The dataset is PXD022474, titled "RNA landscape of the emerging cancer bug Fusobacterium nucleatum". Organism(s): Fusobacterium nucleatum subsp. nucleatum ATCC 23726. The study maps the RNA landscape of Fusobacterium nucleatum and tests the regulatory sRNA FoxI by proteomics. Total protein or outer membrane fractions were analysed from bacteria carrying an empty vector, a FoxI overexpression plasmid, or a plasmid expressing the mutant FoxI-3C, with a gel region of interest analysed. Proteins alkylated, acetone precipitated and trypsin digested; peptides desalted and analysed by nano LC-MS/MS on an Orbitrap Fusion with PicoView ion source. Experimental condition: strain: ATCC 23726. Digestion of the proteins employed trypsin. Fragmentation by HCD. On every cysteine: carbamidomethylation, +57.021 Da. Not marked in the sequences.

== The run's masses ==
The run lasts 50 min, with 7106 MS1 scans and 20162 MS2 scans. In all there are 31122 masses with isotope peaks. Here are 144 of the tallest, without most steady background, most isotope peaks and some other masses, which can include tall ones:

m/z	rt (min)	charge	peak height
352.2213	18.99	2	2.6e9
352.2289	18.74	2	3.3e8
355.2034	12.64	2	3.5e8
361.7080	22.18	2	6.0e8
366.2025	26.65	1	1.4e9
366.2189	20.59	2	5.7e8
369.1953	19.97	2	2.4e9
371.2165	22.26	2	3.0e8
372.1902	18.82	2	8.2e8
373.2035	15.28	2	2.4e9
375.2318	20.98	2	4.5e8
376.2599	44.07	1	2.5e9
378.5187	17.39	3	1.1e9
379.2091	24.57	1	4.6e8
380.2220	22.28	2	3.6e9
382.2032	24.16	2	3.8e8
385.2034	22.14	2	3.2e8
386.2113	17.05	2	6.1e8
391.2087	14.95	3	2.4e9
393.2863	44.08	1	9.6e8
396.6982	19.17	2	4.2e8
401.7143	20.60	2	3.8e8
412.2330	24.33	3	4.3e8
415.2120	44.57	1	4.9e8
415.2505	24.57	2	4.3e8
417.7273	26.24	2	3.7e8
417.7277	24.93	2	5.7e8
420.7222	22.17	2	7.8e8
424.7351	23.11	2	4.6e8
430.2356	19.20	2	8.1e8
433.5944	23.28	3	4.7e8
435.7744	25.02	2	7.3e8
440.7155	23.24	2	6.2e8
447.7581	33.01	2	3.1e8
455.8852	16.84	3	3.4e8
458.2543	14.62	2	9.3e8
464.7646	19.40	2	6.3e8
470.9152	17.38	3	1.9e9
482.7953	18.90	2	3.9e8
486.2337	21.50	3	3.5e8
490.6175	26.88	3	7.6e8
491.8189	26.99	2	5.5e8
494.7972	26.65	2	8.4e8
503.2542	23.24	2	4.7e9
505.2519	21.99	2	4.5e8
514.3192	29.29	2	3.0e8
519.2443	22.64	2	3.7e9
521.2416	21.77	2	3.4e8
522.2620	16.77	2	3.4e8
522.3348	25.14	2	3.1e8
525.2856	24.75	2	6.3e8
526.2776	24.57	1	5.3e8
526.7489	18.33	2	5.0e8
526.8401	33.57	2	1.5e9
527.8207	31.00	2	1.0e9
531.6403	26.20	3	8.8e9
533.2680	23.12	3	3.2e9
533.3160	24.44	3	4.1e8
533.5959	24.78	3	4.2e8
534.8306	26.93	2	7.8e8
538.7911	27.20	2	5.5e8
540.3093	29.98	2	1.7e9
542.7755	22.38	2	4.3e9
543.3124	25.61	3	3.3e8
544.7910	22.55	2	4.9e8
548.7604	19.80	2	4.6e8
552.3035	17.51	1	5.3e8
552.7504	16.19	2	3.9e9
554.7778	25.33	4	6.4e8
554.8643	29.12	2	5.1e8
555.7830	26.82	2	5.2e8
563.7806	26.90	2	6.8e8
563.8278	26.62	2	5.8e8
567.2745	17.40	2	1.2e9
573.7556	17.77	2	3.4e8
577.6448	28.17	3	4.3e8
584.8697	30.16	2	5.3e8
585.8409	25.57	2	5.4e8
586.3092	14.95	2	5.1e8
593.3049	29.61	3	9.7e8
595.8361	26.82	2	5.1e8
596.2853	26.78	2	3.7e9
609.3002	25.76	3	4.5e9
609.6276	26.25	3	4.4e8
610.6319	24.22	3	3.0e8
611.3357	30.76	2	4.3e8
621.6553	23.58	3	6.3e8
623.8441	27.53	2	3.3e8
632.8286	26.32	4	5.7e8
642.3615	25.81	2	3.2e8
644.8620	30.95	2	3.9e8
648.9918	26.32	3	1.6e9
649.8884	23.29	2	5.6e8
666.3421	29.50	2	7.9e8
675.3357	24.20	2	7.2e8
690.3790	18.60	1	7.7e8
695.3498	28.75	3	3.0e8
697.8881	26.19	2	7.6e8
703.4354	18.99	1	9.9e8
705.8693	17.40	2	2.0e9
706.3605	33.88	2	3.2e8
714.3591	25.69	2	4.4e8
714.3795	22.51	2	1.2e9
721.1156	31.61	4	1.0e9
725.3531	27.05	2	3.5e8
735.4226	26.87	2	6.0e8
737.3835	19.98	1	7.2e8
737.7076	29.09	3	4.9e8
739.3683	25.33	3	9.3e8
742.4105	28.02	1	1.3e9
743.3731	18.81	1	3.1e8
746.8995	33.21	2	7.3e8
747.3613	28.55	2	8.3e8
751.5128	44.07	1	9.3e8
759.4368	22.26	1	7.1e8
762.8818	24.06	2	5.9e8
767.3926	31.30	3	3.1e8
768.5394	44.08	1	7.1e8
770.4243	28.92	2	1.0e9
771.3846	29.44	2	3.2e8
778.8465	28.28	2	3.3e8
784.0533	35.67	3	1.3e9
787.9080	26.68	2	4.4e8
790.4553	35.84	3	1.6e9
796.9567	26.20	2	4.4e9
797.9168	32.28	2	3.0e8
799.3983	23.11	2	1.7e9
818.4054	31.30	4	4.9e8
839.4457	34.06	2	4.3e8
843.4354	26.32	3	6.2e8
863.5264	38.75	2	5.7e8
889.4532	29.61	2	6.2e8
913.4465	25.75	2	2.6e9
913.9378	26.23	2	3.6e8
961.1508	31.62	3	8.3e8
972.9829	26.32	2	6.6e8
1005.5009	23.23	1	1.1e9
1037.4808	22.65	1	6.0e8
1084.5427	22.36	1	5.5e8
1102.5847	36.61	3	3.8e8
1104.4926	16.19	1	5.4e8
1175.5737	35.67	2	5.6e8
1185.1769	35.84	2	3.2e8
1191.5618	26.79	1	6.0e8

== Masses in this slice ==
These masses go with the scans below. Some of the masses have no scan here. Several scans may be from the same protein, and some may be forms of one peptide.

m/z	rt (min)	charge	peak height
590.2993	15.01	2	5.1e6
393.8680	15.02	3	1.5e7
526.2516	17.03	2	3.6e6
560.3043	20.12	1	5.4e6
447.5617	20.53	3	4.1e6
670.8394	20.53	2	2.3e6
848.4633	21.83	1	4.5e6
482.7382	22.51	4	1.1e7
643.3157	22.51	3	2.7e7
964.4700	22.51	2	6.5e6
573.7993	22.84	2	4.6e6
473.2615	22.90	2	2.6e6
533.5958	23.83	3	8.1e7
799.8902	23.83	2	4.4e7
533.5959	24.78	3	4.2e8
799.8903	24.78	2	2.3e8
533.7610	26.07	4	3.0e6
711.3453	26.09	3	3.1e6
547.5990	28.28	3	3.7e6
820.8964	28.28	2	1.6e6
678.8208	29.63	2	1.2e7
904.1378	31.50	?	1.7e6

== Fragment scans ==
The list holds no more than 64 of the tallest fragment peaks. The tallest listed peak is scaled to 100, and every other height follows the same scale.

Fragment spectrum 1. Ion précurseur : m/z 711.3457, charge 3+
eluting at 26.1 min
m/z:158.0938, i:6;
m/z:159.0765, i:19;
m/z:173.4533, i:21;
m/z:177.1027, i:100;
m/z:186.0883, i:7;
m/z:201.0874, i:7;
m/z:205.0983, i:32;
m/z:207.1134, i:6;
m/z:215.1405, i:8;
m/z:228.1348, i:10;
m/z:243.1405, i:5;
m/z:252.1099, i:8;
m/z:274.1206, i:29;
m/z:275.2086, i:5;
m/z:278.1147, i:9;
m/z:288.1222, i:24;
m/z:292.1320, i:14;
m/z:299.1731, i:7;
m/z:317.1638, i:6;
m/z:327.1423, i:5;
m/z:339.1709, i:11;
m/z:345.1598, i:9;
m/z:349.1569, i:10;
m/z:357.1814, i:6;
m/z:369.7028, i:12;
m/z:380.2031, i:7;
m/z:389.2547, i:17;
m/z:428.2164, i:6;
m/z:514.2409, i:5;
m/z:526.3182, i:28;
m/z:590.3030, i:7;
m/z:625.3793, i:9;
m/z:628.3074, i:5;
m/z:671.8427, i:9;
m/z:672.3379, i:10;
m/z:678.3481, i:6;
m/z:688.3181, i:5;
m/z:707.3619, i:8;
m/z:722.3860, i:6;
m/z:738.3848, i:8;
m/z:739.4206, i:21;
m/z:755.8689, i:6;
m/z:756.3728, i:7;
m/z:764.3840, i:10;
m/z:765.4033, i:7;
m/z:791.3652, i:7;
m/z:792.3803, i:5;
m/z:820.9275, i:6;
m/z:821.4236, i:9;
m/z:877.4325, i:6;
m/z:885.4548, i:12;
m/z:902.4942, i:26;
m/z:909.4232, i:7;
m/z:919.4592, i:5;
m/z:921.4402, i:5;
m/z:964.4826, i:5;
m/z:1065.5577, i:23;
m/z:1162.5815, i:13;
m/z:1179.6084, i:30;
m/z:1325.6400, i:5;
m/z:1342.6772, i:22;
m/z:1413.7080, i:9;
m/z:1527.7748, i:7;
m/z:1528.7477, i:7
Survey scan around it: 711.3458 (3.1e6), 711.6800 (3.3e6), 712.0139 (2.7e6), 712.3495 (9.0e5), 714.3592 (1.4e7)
Labelled peaks: 275.2086: y2 +KK, 389.2547: y3 +N, 526.3182: y4 +H, 625.3793: y5 +V, 739.4206: y6 +N, 902.4942: y7 +Y, 1065.5577: y8 +Y, 1179.6084: y9 +N, 590.3030: y9++, 1342.6772: y10 +Y, 671.8427: y10++, 1413.7080: y11 +A, 707.3619: y11++, 1527.7748: y12 +N, 764.3840: y12++, 820.9275: y13++ +L, 964.4826: y16++ +SAE, 205.0983: b2 +GF, 292.1320: b3 +S, 722.3860: y6-NH3, 885.4548: y7-NH3, 1162.5815: y9-NH3, 1325.6400: y10-NH3, 755.8689: y12-NH3++, 274.1206: b3-H2O, 345.1598: b4-H2O, 177.1027: a2, 158.0938: int. NA-CO, 159.0765: int. SA, 186.0883: int. NA, 201.0874: int. AE, 228.1348: int. LN, 252.1099: int. HN, 278.1147: int. YN, 288.1222: int. SAE, 299.1731: int. LNA, 339.1709: int. ELN-H2O, 349.1569: int. NAY, 357.1814: int. ELN, 428.2164: int. AELN, 756.3728: y12-NH3++ 13C, 821.4236: y13++ 13C
Proposed sequence: GFSAELNAYNYYNVHNKK
Match probability: 99%

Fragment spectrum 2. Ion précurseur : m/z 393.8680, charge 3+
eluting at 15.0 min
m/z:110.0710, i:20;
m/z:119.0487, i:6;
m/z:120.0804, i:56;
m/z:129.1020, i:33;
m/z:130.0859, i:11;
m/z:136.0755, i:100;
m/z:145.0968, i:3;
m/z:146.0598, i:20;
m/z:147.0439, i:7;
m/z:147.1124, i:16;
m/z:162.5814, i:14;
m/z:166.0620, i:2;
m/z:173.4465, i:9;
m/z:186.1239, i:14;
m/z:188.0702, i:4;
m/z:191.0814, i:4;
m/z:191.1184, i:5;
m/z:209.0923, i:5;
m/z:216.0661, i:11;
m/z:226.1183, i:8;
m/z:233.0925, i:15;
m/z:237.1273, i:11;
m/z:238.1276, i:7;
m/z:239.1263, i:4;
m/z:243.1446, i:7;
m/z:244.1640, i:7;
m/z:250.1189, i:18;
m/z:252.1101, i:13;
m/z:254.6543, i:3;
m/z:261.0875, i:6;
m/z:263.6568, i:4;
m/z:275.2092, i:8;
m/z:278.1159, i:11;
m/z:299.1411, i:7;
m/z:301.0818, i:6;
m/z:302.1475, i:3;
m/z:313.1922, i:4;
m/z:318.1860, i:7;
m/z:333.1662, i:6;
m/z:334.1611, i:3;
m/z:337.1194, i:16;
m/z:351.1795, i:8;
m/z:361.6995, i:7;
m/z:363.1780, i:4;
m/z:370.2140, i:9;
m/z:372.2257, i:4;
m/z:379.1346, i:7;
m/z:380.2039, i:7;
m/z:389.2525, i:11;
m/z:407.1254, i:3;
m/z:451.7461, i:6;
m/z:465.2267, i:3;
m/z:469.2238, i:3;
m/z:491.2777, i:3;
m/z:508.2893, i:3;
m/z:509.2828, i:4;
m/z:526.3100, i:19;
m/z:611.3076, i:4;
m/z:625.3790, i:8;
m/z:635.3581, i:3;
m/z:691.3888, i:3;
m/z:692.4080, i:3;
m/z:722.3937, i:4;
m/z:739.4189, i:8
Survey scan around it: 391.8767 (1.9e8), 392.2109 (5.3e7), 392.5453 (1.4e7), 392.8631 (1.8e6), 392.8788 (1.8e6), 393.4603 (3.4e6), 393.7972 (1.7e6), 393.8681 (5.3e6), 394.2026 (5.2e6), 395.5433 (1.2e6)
Relative to scan 1, this peptide measures about 952.43 Da lighter. Shared peaks include that scan's y2, y3, y4, y5 and y6.
Labelled peaks: 147.1124: y1 +K, 275.2092: y2 +K, 389.2525: y3 +N, 526.3100: y4 +H, 263.6568: y4++, 625.3790: y5 +V, 313.1922: y5++, 739.4189: y6 +N, 370.2140: y6++, 451.7461: y7++ +Y, 278.1159: b2 +NY, 129.1020: y1-H2O, 130.0859: y1-NH3, 372.2257: y3-NH3, 509.2828: y4-NH3, 722.3937: y6-NH3, 361.6995: y6-NH3++, 261.0875: b2-NH3, 250.1189: a2, 243.1446: int. NK, 252.1101: int. HN, 351.1795: int. NVH, 380.2039: int. HNK, 110.0710: imm(H), 136.0755: imm(Y)
Proposed sequence: NYYNVHNKK
Match probability: 99%

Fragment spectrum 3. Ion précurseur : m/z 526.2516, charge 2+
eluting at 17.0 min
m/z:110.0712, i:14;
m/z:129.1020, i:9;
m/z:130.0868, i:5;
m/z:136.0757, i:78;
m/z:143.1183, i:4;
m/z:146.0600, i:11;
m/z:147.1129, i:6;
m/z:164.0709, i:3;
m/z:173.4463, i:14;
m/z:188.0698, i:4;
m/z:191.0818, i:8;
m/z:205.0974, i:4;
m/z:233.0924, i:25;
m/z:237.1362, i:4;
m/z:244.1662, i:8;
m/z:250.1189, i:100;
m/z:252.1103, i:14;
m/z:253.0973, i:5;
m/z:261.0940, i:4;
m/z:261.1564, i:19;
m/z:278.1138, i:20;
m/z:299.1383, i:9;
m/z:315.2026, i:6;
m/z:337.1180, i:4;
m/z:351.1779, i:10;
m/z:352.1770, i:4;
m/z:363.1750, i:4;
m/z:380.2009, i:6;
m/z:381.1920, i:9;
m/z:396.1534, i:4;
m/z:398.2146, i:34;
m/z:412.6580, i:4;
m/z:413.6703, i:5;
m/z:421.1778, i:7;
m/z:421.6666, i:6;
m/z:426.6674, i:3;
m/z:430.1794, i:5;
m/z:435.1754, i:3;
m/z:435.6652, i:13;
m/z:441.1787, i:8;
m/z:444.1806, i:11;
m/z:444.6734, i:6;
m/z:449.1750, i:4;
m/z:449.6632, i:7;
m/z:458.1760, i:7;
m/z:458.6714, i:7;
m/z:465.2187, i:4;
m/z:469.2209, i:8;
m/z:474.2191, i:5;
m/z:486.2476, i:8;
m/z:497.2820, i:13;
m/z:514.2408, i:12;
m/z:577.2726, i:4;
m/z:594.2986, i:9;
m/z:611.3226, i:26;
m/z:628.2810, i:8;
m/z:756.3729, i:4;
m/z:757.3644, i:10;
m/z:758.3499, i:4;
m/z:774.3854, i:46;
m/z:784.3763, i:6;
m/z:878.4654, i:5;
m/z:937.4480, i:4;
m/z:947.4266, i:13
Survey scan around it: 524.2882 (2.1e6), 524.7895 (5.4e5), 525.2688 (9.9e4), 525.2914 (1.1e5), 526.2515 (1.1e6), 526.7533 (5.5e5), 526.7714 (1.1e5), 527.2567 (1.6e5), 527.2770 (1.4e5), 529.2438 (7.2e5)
Against scan 2, the neutral mass is about 128.09 Da lighter. Recurring here: scan 2's b2 and y1. Shifted by that mass: scan 2's y3 to 261.1564 (y2 here), y4 to 398.2146 (y3 here), y5 to 497.2820 (y4 here), y6 to 611.3226 (y5 here).
Labelled peaks: 147.1129: y1 +K, 261.1564: y2 +N, 398.2146: y3 +H, 497.2820: y4 +V, 611.3226: y5 +N, 774.3854: y6 +Y, 937.4480: y7 +Y, 469.2209: y7++, 278.1138: b2 +NY, 441.1787: b3 +Y, 129.1020: y1-H2O, 130.0868: y1-NH3, 380.2009: y3-H2O, 381.1920: y3-NH3, 594.2986: y5-NH3, 757.3644: y6-NH3, 250.1189: a2, 237.1362: int. VH, 252.1103: int. HN, 351.1779: int. NVH, 465.2187: int. NVHN, 514.2408: int. YNVH, 110.0712: imm(H), 136.0757: imm(Y)
Proposed sequence: NYYNVHNK
Match probability: 99%

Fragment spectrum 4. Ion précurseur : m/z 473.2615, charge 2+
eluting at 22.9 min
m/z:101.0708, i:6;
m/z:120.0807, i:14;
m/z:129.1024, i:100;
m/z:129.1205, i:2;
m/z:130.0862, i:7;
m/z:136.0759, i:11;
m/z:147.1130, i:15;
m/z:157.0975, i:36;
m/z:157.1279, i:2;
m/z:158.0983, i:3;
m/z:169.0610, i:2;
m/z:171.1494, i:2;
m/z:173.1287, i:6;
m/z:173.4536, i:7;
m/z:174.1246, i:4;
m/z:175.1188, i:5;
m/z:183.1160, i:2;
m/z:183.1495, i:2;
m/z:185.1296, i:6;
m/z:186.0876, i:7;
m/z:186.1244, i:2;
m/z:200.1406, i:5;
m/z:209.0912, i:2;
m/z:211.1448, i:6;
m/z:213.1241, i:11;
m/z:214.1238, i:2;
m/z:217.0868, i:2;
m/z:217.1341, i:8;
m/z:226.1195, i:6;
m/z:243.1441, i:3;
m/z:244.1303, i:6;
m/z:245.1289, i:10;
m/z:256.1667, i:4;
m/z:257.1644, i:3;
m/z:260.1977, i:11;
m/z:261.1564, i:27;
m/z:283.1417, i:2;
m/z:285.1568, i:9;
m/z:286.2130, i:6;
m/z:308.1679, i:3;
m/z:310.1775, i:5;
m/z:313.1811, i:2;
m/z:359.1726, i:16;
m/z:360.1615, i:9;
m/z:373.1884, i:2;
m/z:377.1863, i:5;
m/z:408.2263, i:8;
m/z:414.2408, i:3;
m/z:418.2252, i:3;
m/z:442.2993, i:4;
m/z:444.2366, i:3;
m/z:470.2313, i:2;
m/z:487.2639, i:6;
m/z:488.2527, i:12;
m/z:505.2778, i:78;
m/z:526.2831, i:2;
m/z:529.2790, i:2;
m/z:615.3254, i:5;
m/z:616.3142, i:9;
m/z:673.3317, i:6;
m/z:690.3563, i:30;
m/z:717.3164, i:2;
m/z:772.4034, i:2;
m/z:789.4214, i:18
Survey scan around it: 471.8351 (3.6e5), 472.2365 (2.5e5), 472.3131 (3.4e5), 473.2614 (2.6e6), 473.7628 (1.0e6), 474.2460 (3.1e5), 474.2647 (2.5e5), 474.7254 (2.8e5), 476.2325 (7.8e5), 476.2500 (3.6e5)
Labelled peaks: 147.1130: y1 +K, 261.1564: y2 +N, 408.2263: y3 +F, 505.2778: y4 +P, 690.3563: y6 +GQ, 789.4214: y7 +V, 157.0975: b2 +GV, 256.1667: b3 +V, 130.0862: y1-NH3, 243.1441: y2-H2O, 244.1303: y2-NH3, 487.2639: y4-H2O, 488.2527: y4-NH3, 616.3142: y5-NH3, 673.3317: y6-NH3, 772.4034: y7-NH3, 129.1024: a2, 186.0876: int. GQ, 217.1341: int. PF-CO, 226.1195: int. QP, 245.1289: int. PF, 283.1417: int. GQP, 285.1568: int. VGQ, 359.1726: int. PFN, 373.1884: int. QPF, 101.0708: imm(Q), 120.0807: imm(F)
Proposed sequence: GVVGQPFNK
Match probability: 99%

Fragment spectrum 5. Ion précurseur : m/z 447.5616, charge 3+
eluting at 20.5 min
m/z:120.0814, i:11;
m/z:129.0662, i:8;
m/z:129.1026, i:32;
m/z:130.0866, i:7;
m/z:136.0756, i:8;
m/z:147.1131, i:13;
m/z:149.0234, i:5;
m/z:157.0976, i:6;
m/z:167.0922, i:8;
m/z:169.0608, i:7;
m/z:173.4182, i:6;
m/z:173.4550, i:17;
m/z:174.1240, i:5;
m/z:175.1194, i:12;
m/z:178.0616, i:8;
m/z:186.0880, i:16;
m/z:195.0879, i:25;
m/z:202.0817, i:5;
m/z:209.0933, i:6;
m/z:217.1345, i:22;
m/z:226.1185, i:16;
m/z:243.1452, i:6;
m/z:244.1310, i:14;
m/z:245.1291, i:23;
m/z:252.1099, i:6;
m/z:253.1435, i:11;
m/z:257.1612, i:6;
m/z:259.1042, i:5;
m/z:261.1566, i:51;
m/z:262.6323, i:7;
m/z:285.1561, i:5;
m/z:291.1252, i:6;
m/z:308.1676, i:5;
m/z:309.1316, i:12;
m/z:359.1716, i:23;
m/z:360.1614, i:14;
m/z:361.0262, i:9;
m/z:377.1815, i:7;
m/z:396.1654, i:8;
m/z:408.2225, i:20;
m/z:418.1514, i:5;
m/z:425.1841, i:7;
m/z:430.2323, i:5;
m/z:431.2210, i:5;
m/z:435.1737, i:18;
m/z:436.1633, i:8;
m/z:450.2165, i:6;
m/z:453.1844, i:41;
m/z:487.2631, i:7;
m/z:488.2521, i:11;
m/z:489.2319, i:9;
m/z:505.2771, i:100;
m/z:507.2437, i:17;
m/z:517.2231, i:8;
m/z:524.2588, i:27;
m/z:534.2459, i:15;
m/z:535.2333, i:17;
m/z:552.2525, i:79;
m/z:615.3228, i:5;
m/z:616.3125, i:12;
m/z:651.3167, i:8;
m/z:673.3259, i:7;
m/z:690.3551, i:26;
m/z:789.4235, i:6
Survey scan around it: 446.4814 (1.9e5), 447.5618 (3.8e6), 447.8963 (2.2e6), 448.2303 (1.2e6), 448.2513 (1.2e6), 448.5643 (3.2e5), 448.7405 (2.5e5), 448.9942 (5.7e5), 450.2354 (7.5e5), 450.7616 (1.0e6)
Relative to scan 4, the neutral mass is about 395.15 Da heavier. The peaks in common include that scan's y1, y2, y3, y4, y6 and y7. Moved by the same mass: scan 4's b2 to 552.2525 (b6 here), b3 to 651.3167 (b7 here).
Labelled peaks: 147.1131: y1 +K, 261.1566: y2 +N, 408.2225: y3 +F, 505.2771: y4 +P, 253.1435: y4++, 690.3551: y6 +GQ, 789.4235: y7 +V, 195.0879: b2 +GH, 309.1316: b3 +N, 396.1654: b4 +S, 453.1844: b5 +G, 552.2525: b6 +V, 651.3167: b7 +V, 129.1026: y1-H2O, 130.0866: y1-NH3, 243.1452: y2-H2O, 244.1310: y2-NH3, 487.2631: y4-H2O, 488.2521: y4-NH3, 616.3125: y5-NH3, 673.3259: y6-NH3, 291.1252: b3-H2O, 435.1737: b5-H2O, 436.1633: b5-NH3, 534.2459: b6-H2O, 535.2333: b6-NH3, 167.0922: a2, 524.2588: a6, 157.0976: int. GV, 186.0880: int. GQ, 202.0817: int. NS, 217.1345: int. PF-CO, 226.1185: int. QP, 245.1291: int. PF, 252.1099: int. HN, 259.1042: int. NSG, 285.1561: int. VGQ, 359.1716: int. PFN, 120.0814: imm(F)
Proposed sequence: GHNSGVVGQPFNK
Match probability: 99%

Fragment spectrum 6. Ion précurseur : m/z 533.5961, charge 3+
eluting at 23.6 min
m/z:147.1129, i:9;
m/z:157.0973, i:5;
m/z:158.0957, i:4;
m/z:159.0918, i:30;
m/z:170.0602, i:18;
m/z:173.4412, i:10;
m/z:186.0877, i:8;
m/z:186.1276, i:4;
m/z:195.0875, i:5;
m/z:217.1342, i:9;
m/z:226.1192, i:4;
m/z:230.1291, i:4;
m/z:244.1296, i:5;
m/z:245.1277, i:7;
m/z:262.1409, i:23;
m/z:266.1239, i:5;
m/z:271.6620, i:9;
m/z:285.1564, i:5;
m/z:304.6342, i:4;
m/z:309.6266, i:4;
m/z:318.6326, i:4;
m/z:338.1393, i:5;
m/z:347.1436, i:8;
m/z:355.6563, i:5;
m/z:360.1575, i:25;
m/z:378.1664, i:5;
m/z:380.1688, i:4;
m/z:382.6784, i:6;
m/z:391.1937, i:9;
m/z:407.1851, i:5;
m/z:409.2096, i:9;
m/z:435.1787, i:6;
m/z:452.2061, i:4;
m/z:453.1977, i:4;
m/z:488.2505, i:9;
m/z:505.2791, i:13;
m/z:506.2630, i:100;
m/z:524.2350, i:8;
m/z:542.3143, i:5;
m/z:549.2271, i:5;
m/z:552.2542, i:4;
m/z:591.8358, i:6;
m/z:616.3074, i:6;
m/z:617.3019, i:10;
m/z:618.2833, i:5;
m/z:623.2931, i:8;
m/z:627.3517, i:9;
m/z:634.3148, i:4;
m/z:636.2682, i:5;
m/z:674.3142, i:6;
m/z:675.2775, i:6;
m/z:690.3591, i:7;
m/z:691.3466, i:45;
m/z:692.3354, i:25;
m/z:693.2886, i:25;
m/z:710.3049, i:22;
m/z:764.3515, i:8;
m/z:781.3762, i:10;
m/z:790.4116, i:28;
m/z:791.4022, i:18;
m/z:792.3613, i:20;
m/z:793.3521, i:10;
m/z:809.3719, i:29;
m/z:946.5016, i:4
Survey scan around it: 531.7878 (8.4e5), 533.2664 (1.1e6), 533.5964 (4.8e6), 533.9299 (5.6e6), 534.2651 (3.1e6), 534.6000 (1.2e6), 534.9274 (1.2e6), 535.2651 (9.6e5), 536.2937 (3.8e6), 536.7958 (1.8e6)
Labelled peaks: 147.1129: y1 +K, 262.1409: y2 +N[+0.9840], 409.2096: y3 +F, 506.2630: y4 +P, 691.3466: y6 +GQ, 790.4116: y7 +V, 946.5016: y9 +GV, 452.2061: b4, 710.3049: b7 +NSG, 355.6563: b7++, 809.3719: b8 +V, 244.1296: y2-H2O, 488.2505: y4-H2O, 674.3142: y6-NH3, 549.2271: b5-NH3, 318.6326: b6-NH3++, 347.1436: b7-NH3++, 230.1291: a2, 781.3762: a8, 157.0973: int. GV, 186.0877: int. GQ, 195.0875: int. GH, 217.1342: int. PF-CO, 226.1192: int. QP, 245.1277: int. PF, 266.1239: int. AGH, 285.1564: int. VGQ, 360.1575: int. PFN[+0.9840], 380.1688: int. AGHN, 159.0918: imm(W)
Proposed sequence: WAGHNSGVVGQPFN[+0.9840]K
Match probability: 98%

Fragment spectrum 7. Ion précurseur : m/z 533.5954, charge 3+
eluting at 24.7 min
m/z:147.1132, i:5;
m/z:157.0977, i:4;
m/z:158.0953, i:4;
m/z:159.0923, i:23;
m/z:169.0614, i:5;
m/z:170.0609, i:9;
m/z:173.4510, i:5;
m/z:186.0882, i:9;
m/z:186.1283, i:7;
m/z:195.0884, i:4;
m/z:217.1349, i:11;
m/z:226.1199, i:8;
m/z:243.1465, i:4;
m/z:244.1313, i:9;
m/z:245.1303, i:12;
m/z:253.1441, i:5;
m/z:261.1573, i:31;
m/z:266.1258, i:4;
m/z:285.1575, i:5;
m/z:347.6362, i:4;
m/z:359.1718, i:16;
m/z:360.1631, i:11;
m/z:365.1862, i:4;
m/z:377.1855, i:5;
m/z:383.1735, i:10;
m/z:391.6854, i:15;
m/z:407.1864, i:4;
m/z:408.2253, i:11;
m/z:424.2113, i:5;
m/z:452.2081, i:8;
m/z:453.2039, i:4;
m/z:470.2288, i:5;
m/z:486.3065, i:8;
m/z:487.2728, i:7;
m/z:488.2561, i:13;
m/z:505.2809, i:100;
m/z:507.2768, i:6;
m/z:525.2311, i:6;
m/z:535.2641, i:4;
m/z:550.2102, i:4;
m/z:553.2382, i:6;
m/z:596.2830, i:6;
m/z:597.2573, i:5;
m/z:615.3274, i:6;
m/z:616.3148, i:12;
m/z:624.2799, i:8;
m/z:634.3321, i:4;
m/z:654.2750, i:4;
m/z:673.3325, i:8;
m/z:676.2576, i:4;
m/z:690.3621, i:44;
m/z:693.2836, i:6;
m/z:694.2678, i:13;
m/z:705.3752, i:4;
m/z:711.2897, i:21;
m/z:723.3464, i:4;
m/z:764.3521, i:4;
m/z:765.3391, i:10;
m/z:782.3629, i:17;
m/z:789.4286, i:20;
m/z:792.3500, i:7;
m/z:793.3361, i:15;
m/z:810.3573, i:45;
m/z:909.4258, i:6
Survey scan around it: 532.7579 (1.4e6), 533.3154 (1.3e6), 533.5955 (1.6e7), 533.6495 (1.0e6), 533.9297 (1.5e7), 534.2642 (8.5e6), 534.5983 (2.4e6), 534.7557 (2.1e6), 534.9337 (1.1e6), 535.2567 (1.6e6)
Compared with scan 5, this peptide measures about 258.10 Da heavier. Recurring here: scan 5's y1, y2, y3, y4, y4++, y6 and y7. Shifted by that mass: that scan's b4 to 654.2750 (b6 here), b5 to 711.2897 (b7 here), b6 to 810.3573 (b8 here), b7 to 909.4258 (b9 here).
Labelled peaks: 147.1132: y1 +K, 261.1573: y2 +N, 408.2253: y3 +F, 505.2809: y4 +P, 253.1441: y4++, 690.3621: y6 +GQ, 789.4286: y7 +V, 452.2081: b4, 654.2750: b6 +N[+0.9840]S, 711.2897: b7 +G, 810.3573: b8 +V, 909.4258: b9 +V, 596.2830: b12++ +GQP, 243.1465: y2-H2O, 244.1313: y2-NH3, 487.2728: y4-H2O, 488.2561: y4-NH3, 616.3148: y5-NH3, 673.3325: y6-NH3, 550.2102: b5-NH3, 693.2836: b7-H2O, 694.2678: b7-NH3, 347.6362: b7-NH3++, 792.3500: b8-H2O, 793.3361: b8-NH3, 424.2113: a4, 782.3629: a8, 157.0977: int. GV, 158.0953: int. GQ-CO, 186.0882: int. GQ, 195.0884: int. GH, 217.1349: int. PF-CO, 226.1199: int. QP, 245.1303: int. PF, 266.1258: int. AGH, 285.1575: int. VGQ, 359.1718: int. PFN, 159.0923: imm(W)
Proposed sequence: WAGHN[+0.9840]SGVVGQPFNK
Match probability: 98%

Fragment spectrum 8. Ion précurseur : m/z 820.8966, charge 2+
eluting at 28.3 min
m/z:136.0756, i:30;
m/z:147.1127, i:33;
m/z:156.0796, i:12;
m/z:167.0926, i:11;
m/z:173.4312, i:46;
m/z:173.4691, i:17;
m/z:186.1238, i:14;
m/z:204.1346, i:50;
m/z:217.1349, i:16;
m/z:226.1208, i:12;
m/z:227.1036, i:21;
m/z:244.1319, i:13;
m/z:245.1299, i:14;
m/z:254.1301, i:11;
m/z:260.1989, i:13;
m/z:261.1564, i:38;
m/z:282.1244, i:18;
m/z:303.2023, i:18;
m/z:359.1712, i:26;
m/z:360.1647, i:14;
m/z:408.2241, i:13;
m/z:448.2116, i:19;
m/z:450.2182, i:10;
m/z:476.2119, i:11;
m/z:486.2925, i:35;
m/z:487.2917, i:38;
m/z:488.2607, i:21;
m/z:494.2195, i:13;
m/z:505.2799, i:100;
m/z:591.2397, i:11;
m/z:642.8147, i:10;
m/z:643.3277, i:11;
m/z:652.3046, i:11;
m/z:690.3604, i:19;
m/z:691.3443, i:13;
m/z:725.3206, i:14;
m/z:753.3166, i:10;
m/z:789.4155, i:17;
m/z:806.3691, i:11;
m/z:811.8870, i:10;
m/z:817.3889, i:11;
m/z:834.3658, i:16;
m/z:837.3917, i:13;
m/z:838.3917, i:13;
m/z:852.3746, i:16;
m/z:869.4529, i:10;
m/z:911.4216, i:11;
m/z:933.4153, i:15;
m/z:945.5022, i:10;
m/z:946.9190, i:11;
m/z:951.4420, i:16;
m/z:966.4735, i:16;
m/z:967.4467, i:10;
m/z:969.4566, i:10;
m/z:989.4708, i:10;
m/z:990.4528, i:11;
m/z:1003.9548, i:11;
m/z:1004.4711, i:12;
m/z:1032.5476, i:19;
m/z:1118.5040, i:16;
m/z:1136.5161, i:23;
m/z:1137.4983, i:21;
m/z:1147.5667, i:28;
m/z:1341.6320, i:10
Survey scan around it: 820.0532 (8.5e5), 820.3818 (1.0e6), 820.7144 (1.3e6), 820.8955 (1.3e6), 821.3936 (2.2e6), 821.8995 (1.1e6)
Against scan 7, the neutral mass is about 42.01 Da heavier. Recurring here: that scan's y1, y2, y3, y4, y6 and y7. Moved by the same mass: scan 7's b7 to 753.3166, b8 to 852.3746, b9 to 951.4420.
Labelled peaks: 147.1127: y1 +K, 261.1564: y2 +N, 408.2241: y3 +F, 505.2799: y4 +P, 690.3604: y6 +GQ, 789.4155: y7 +V, 945.5022: y9 +GV, 1032.5476: y10 +S, 753.3166: b7, 852.3746: b8 +V, 951.4420: b9 +V, 1136.5161: b11 +GQ, 244.1319: y2-NH3, 591.2397: b5-H2O, 834.3658: b8-H2O, 933.4153: b9-H2O, 990.4528: b10-H2O, 1118.5040: b11-H2O, 811.8870: p-H2O++, 359.1712: int. PFN
Proposed sequence: [+43.0058]-WAGHNSGVVGQPFNK
Match probability: 90%

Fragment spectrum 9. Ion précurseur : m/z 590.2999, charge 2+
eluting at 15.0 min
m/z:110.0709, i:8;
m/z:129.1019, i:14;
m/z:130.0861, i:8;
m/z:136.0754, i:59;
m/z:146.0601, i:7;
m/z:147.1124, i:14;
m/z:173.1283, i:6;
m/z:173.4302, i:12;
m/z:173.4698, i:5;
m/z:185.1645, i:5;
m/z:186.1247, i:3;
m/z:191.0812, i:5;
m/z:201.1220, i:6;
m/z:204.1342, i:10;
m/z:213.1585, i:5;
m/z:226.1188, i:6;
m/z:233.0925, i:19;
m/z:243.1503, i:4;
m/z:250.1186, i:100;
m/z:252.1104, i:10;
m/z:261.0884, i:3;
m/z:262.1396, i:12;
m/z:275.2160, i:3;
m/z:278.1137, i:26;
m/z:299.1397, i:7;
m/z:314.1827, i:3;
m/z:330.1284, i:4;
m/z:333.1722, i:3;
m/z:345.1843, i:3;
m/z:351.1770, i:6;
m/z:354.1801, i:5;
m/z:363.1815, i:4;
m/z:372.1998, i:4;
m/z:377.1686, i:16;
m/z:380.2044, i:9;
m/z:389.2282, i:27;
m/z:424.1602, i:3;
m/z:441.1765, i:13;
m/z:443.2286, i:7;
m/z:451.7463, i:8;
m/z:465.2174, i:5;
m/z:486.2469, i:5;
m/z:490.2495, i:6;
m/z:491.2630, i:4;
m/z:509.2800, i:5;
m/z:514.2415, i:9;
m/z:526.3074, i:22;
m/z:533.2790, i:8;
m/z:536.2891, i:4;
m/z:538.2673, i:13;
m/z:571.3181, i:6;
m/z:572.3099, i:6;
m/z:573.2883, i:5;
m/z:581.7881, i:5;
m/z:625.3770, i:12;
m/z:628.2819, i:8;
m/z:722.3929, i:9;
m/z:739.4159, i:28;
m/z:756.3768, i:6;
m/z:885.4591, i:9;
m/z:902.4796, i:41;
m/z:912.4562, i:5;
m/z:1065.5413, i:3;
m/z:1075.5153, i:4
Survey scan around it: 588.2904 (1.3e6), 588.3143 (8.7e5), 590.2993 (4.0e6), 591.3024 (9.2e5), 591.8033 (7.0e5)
The same neutral mass as scan 2, at another charge and at about the same time. The peaks in common include that scan's b2, y1, y4, y5, y6 and y7++.
Labelled peaks: 147.1124: y1 +K, 526.3074: y4 +HNK, 625.3770: y5 +V, 739.4159: y6 +N, 902.4796: y7 +Y, 451.7463: y7++, 1065.5413: y8 +Y, 533.2790: y8++, 278.1137: b2 +NY, 441.1765: b3 +Y, 129.1019: y1-H2O, 130.0861: y1-NH3, 509.2800: y4-NH3, 722.3929: y6-NH3, 885.4591: y7-NH3, 443.2286: y7-NH3++, 261.0884: b2-NH3, 250.1186: a2, 581.7881: p-NH3++, 252.1104: int. HN, 351.1770: int. NVH, 380.2044: int. HNK, 465.2174: int. NVHN, 514.2415: int. YNVH, 110.0709: imm(H), 136.0754: imm(Y)
Proposed sequence: NYYNVHNKK
Match probability: 99%

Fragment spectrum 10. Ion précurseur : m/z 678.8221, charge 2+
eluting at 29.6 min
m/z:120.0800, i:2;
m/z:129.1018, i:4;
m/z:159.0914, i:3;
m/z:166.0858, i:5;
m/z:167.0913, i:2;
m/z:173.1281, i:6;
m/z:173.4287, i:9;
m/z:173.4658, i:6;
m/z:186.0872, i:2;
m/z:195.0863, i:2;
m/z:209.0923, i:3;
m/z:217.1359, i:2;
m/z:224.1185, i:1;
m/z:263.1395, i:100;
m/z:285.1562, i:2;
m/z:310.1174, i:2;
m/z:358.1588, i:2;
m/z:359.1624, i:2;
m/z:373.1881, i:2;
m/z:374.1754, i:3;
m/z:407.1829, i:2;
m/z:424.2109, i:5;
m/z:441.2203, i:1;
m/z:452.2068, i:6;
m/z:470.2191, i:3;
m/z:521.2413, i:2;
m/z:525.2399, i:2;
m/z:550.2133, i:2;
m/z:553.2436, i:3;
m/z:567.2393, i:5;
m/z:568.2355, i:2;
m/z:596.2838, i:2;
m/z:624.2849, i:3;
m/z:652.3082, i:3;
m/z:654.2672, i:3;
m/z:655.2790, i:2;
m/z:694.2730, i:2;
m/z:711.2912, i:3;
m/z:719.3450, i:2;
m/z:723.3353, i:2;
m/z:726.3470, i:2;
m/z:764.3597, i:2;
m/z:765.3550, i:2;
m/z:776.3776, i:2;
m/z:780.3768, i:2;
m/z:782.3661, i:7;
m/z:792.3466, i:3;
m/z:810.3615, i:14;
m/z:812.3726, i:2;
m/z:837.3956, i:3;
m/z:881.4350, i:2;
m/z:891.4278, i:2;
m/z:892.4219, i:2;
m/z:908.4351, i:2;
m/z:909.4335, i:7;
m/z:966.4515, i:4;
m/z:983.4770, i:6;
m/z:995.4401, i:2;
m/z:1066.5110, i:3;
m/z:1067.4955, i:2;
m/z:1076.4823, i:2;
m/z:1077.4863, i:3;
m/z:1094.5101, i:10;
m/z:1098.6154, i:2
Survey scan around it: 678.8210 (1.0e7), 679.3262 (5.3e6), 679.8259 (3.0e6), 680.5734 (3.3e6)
Labelled peaks: 166.0858: y1 +F, 263.1395: y2 +P, 452.2068: b4, 567.2393: b5 +D, 654.2672: b6 +S, 711.2912: b7 +G, 810.3615: b8 +V, 909.4335: b9 +V, 966.4515: b10 +G, 1094.5101: b11 +Q, 596.2838: b12++ +P, 373.1881: y3-H2O, 374.1754: y3-NH3, 792.3466: b8-H2O, 891.4278: b9-H2O, 1076.4823: b11-H2O, 1077.4863: b11-NH3, 424.2109: a4, 782.3661: a8, 881.4350: a9, 1066.5110: a11, 186.0872: int. GQ, 285.1562: int. VGQ, 310.1174: int. GHD, 120.0800: imm(F), 159.0914: imm(W)
Proposed sequence: WAGHDSGVVGQPF
Match probability: 99%

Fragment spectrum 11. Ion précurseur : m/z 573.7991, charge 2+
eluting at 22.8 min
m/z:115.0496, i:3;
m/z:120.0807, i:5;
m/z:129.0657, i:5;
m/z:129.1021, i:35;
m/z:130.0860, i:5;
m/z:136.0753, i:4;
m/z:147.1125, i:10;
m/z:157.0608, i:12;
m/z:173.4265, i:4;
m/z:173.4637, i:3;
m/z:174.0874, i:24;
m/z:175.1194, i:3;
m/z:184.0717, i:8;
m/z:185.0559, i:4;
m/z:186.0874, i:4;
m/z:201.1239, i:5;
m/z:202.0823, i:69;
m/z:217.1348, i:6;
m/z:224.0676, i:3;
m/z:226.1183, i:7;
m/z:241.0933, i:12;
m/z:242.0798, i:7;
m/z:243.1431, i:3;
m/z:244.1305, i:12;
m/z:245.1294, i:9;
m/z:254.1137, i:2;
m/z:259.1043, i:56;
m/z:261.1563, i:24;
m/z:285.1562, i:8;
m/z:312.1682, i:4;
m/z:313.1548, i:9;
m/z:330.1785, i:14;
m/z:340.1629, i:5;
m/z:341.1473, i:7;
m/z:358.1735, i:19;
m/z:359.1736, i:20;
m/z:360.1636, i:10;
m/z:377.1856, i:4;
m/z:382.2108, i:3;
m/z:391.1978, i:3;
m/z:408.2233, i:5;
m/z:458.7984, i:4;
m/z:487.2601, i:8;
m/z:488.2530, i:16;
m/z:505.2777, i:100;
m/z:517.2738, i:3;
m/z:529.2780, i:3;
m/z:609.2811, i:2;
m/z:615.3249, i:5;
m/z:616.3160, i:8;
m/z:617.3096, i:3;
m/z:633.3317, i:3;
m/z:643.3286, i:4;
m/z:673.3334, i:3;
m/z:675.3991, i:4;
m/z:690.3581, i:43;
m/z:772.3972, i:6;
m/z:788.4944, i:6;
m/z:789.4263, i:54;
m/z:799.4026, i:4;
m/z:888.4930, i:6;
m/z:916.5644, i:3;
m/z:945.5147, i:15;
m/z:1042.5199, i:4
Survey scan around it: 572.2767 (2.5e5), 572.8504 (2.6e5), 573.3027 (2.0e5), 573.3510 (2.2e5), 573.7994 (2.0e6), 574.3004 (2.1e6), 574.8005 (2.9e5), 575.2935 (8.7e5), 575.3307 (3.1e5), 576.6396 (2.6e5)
Against scan 5, this peptide measures about 194.08 Da lighter. Shared peaks include that scan's y1, y2, y3, y4, y6 and y7. Shifted by that mass: that scan's b4 to 202.0823 (b2 here), b5 to 259.1043 (b3 here), b6 to 358.1735 (b4 here).
Labelled peaks: 147.1125: y1 +K, 261.1563: y2 +N, 408.2233: y3 +F, 505.2777: y4 +P, 633.3317: y5 +Q, 690.3581: y6 +G, 789.4263: y7 +V, 888.4930: y8 +V, 945.5147: y9 +G, 202.0823: b2 +NS, 259.1043: b3 +G, 358.1735: b4 +V, 129.1021: y1-H2O, 130.0860: y1-NH3, 243.1431: y2-H2O, 244.1305: y2-NH3, 391.1978: y3-NH3, 488.2530: y4-NH3, 616.3160: y5-NH3, 673.3334: y6-NH3, 772.3972: y7-NH3, 184.0717: b2-H2O, 185.0559: b2-NH3, 241.0933: b3-H2O, 242.0798: b3-NH3, 340.1629: b4-H2O, 341.1473: b4-NH3, 174.0874: a2, 330.1785: a4, 186.0874: int. GQ, 217.1348: int. PF-CO, 226.1183: int. QP, 245.1294: int. PF, 285.1562: int. VGQ, 359.1736: int. PFN, 382.2108: int. VGQP, 120.0807: imm(F)
Proposed sequence: NSGVVGQPFNK
Match probability: 99%

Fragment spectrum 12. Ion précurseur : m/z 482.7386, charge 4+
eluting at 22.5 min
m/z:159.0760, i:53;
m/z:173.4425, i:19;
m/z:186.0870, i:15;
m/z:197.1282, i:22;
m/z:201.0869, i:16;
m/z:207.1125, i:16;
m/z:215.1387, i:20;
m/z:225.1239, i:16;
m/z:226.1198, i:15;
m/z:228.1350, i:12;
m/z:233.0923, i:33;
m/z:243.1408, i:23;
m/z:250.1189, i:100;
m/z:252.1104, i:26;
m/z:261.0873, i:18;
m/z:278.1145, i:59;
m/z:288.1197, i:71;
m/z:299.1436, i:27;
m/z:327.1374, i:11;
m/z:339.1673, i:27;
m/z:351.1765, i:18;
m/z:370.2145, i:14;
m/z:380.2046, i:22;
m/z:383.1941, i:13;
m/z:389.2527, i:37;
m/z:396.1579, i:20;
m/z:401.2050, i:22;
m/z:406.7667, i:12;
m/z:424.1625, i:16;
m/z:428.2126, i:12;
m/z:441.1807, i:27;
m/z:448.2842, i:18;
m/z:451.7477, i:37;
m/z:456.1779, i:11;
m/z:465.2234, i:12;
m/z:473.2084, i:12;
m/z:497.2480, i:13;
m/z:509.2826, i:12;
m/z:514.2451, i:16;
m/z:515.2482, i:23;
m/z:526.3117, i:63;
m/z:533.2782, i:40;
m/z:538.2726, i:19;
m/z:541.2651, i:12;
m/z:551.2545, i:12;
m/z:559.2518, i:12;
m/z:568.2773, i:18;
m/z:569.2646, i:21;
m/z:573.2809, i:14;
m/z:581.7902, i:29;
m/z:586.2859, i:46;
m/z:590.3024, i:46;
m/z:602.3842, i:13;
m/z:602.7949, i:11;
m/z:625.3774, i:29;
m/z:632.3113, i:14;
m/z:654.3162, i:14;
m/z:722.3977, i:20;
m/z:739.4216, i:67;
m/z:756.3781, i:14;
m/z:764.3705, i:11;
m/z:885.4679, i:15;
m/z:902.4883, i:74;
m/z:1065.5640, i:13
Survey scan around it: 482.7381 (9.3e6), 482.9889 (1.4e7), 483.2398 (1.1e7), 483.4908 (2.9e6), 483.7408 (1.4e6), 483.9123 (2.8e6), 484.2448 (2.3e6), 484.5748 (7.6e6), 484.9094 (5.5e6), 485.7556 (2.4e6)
Against scan 1, the neutral mass is about 204.09 Da lighter. Shared peaks include scan 1's y3, y4, y5, y6, y7, y8, y9++ and y12++.
Labelled peaks: 389.2527: y3 +NKK, 526.3117: y4 +H, 625.3774: y5 +V, 739.4216: y6 +N, 370.2145: y6++, 902.4883: y7 +Y, 451.7477: y7++, 1065.5640: y8 +Y, 533.2782: y8++, 590.3024: y9++ +N, 764.3705: y12++ +NAY, 159.0760: b2 +SA, 288.1197: b3 +E, 401.2050: b4 +L, 515.2482: b5 +N, 586.2859: b6 +A, 509.2826: y4-NH3, 722.3977: y6-NH3, 885.4679: y7-NH3, 581.7902: y9-NH3++, 383.1941: b4-H2O, 568.2773: b6-H2O, 569.2646: b6-NH3, 186.0870: int. NA, 201.0869: int. AE, 228.1350: int. LN, 250.1189: int. YN-CO, 252.1104: int. HN, 278.1145: int. YN, 327.1374: int. YY, 351.1765: int. NVH, 380.2046: int. HNK, 428.2126: int. AELN, 441.1807: int. YNY, 465.2234: int. NVHN, 514.2451: int. YNVH
Proposed sequence: SAELNAYNYYNVHNKK
Match probability: 99%

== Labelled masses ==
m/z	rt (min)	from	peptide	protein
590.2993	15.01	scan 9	NYYNVHNKK	Major outer membrane protein (D5RCR8)
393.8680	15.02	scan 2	NYYNVHNKK	Major outer membrane protein (D5RCR8)
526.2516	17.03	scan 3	NYYNVHNK	Major outer membrane protein (D5RCR8)
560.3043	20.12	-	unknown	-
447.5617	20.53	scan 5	GHNSGVVGQPFNK	Major outer membrane protein (D5RCR8)
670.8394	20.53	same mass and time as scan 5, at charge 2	GHNSGVVGQPFNK	Major outer membrane protein (D5RCR8)
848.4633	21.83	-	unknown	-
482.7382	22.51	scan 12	SAELNAYNYYNVHNKK	Major outer membrane protein (D5RCR8)
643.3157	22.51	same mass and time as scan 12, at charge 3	SAELNAYNYYNVHNKK	Major outer membrane protein (D5RCR8)
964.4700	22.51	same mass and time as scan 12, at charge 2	SAELNAYNYYNVHNKK	Major outer membrane protein (D5RCR8)
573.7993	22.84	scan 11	NSGVVGQPFNK	Major outer membrane protein (D5RCR8)
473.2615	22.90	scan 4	GVVGQPFNK	Major outer membrane protein (D5RCR8)
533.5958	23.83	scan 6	WAGHNSGVVGQPFN[+0.9840]K	Major outer membrane protein (D5RCR8)
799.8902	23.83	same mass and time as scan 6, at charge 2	WAGHNSGVVGQPFN[+0.9840]K	Major outer membrane protein (D5RCR8)
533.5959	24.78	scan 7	WAGHN[+0.9840]SGVVGQPFNK	Major outer membrane protein (D5RCR8)
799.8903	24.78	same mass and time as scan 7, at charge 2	WAGHN[+0.9840]SGVVGQPFNK	Major outer membrane protein (D5RCR8)
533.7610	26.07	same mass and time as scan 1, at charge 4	GFSAELNAYNYYNVHNKK	Major outer membrane protein (D5RCR8)
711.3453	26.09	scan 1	GFSAELNAYNYYNVHNKK	Major outer membrane protein (D5RCR8)
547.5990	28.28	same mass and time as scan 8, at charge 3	[+43.0058]-WAGHNSGVVGQPFNK	Major outer membrane protein (D5RCR8)
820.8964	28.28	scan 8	[+43.0058]-WAGHNSGVVGQPFNK	Major outer membrane protein (D5RCR8)
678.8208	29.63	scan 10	WAGHDSGVVGQPF	Major outer membrane protein (D5RCR8) (or a close relative)
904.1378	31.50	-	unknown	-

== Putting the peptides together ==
- Scans 1, 2, 3, 4, 5, 6, 7, 8, 9, 10, 11 and 12: 9 peptides of Major outer membrane protein (HMPREF0397_1003, D5RCR8). These scans cover residues 200-214 and 233-250 of its 368 residues. 1 of the peptides could also come from a close relative.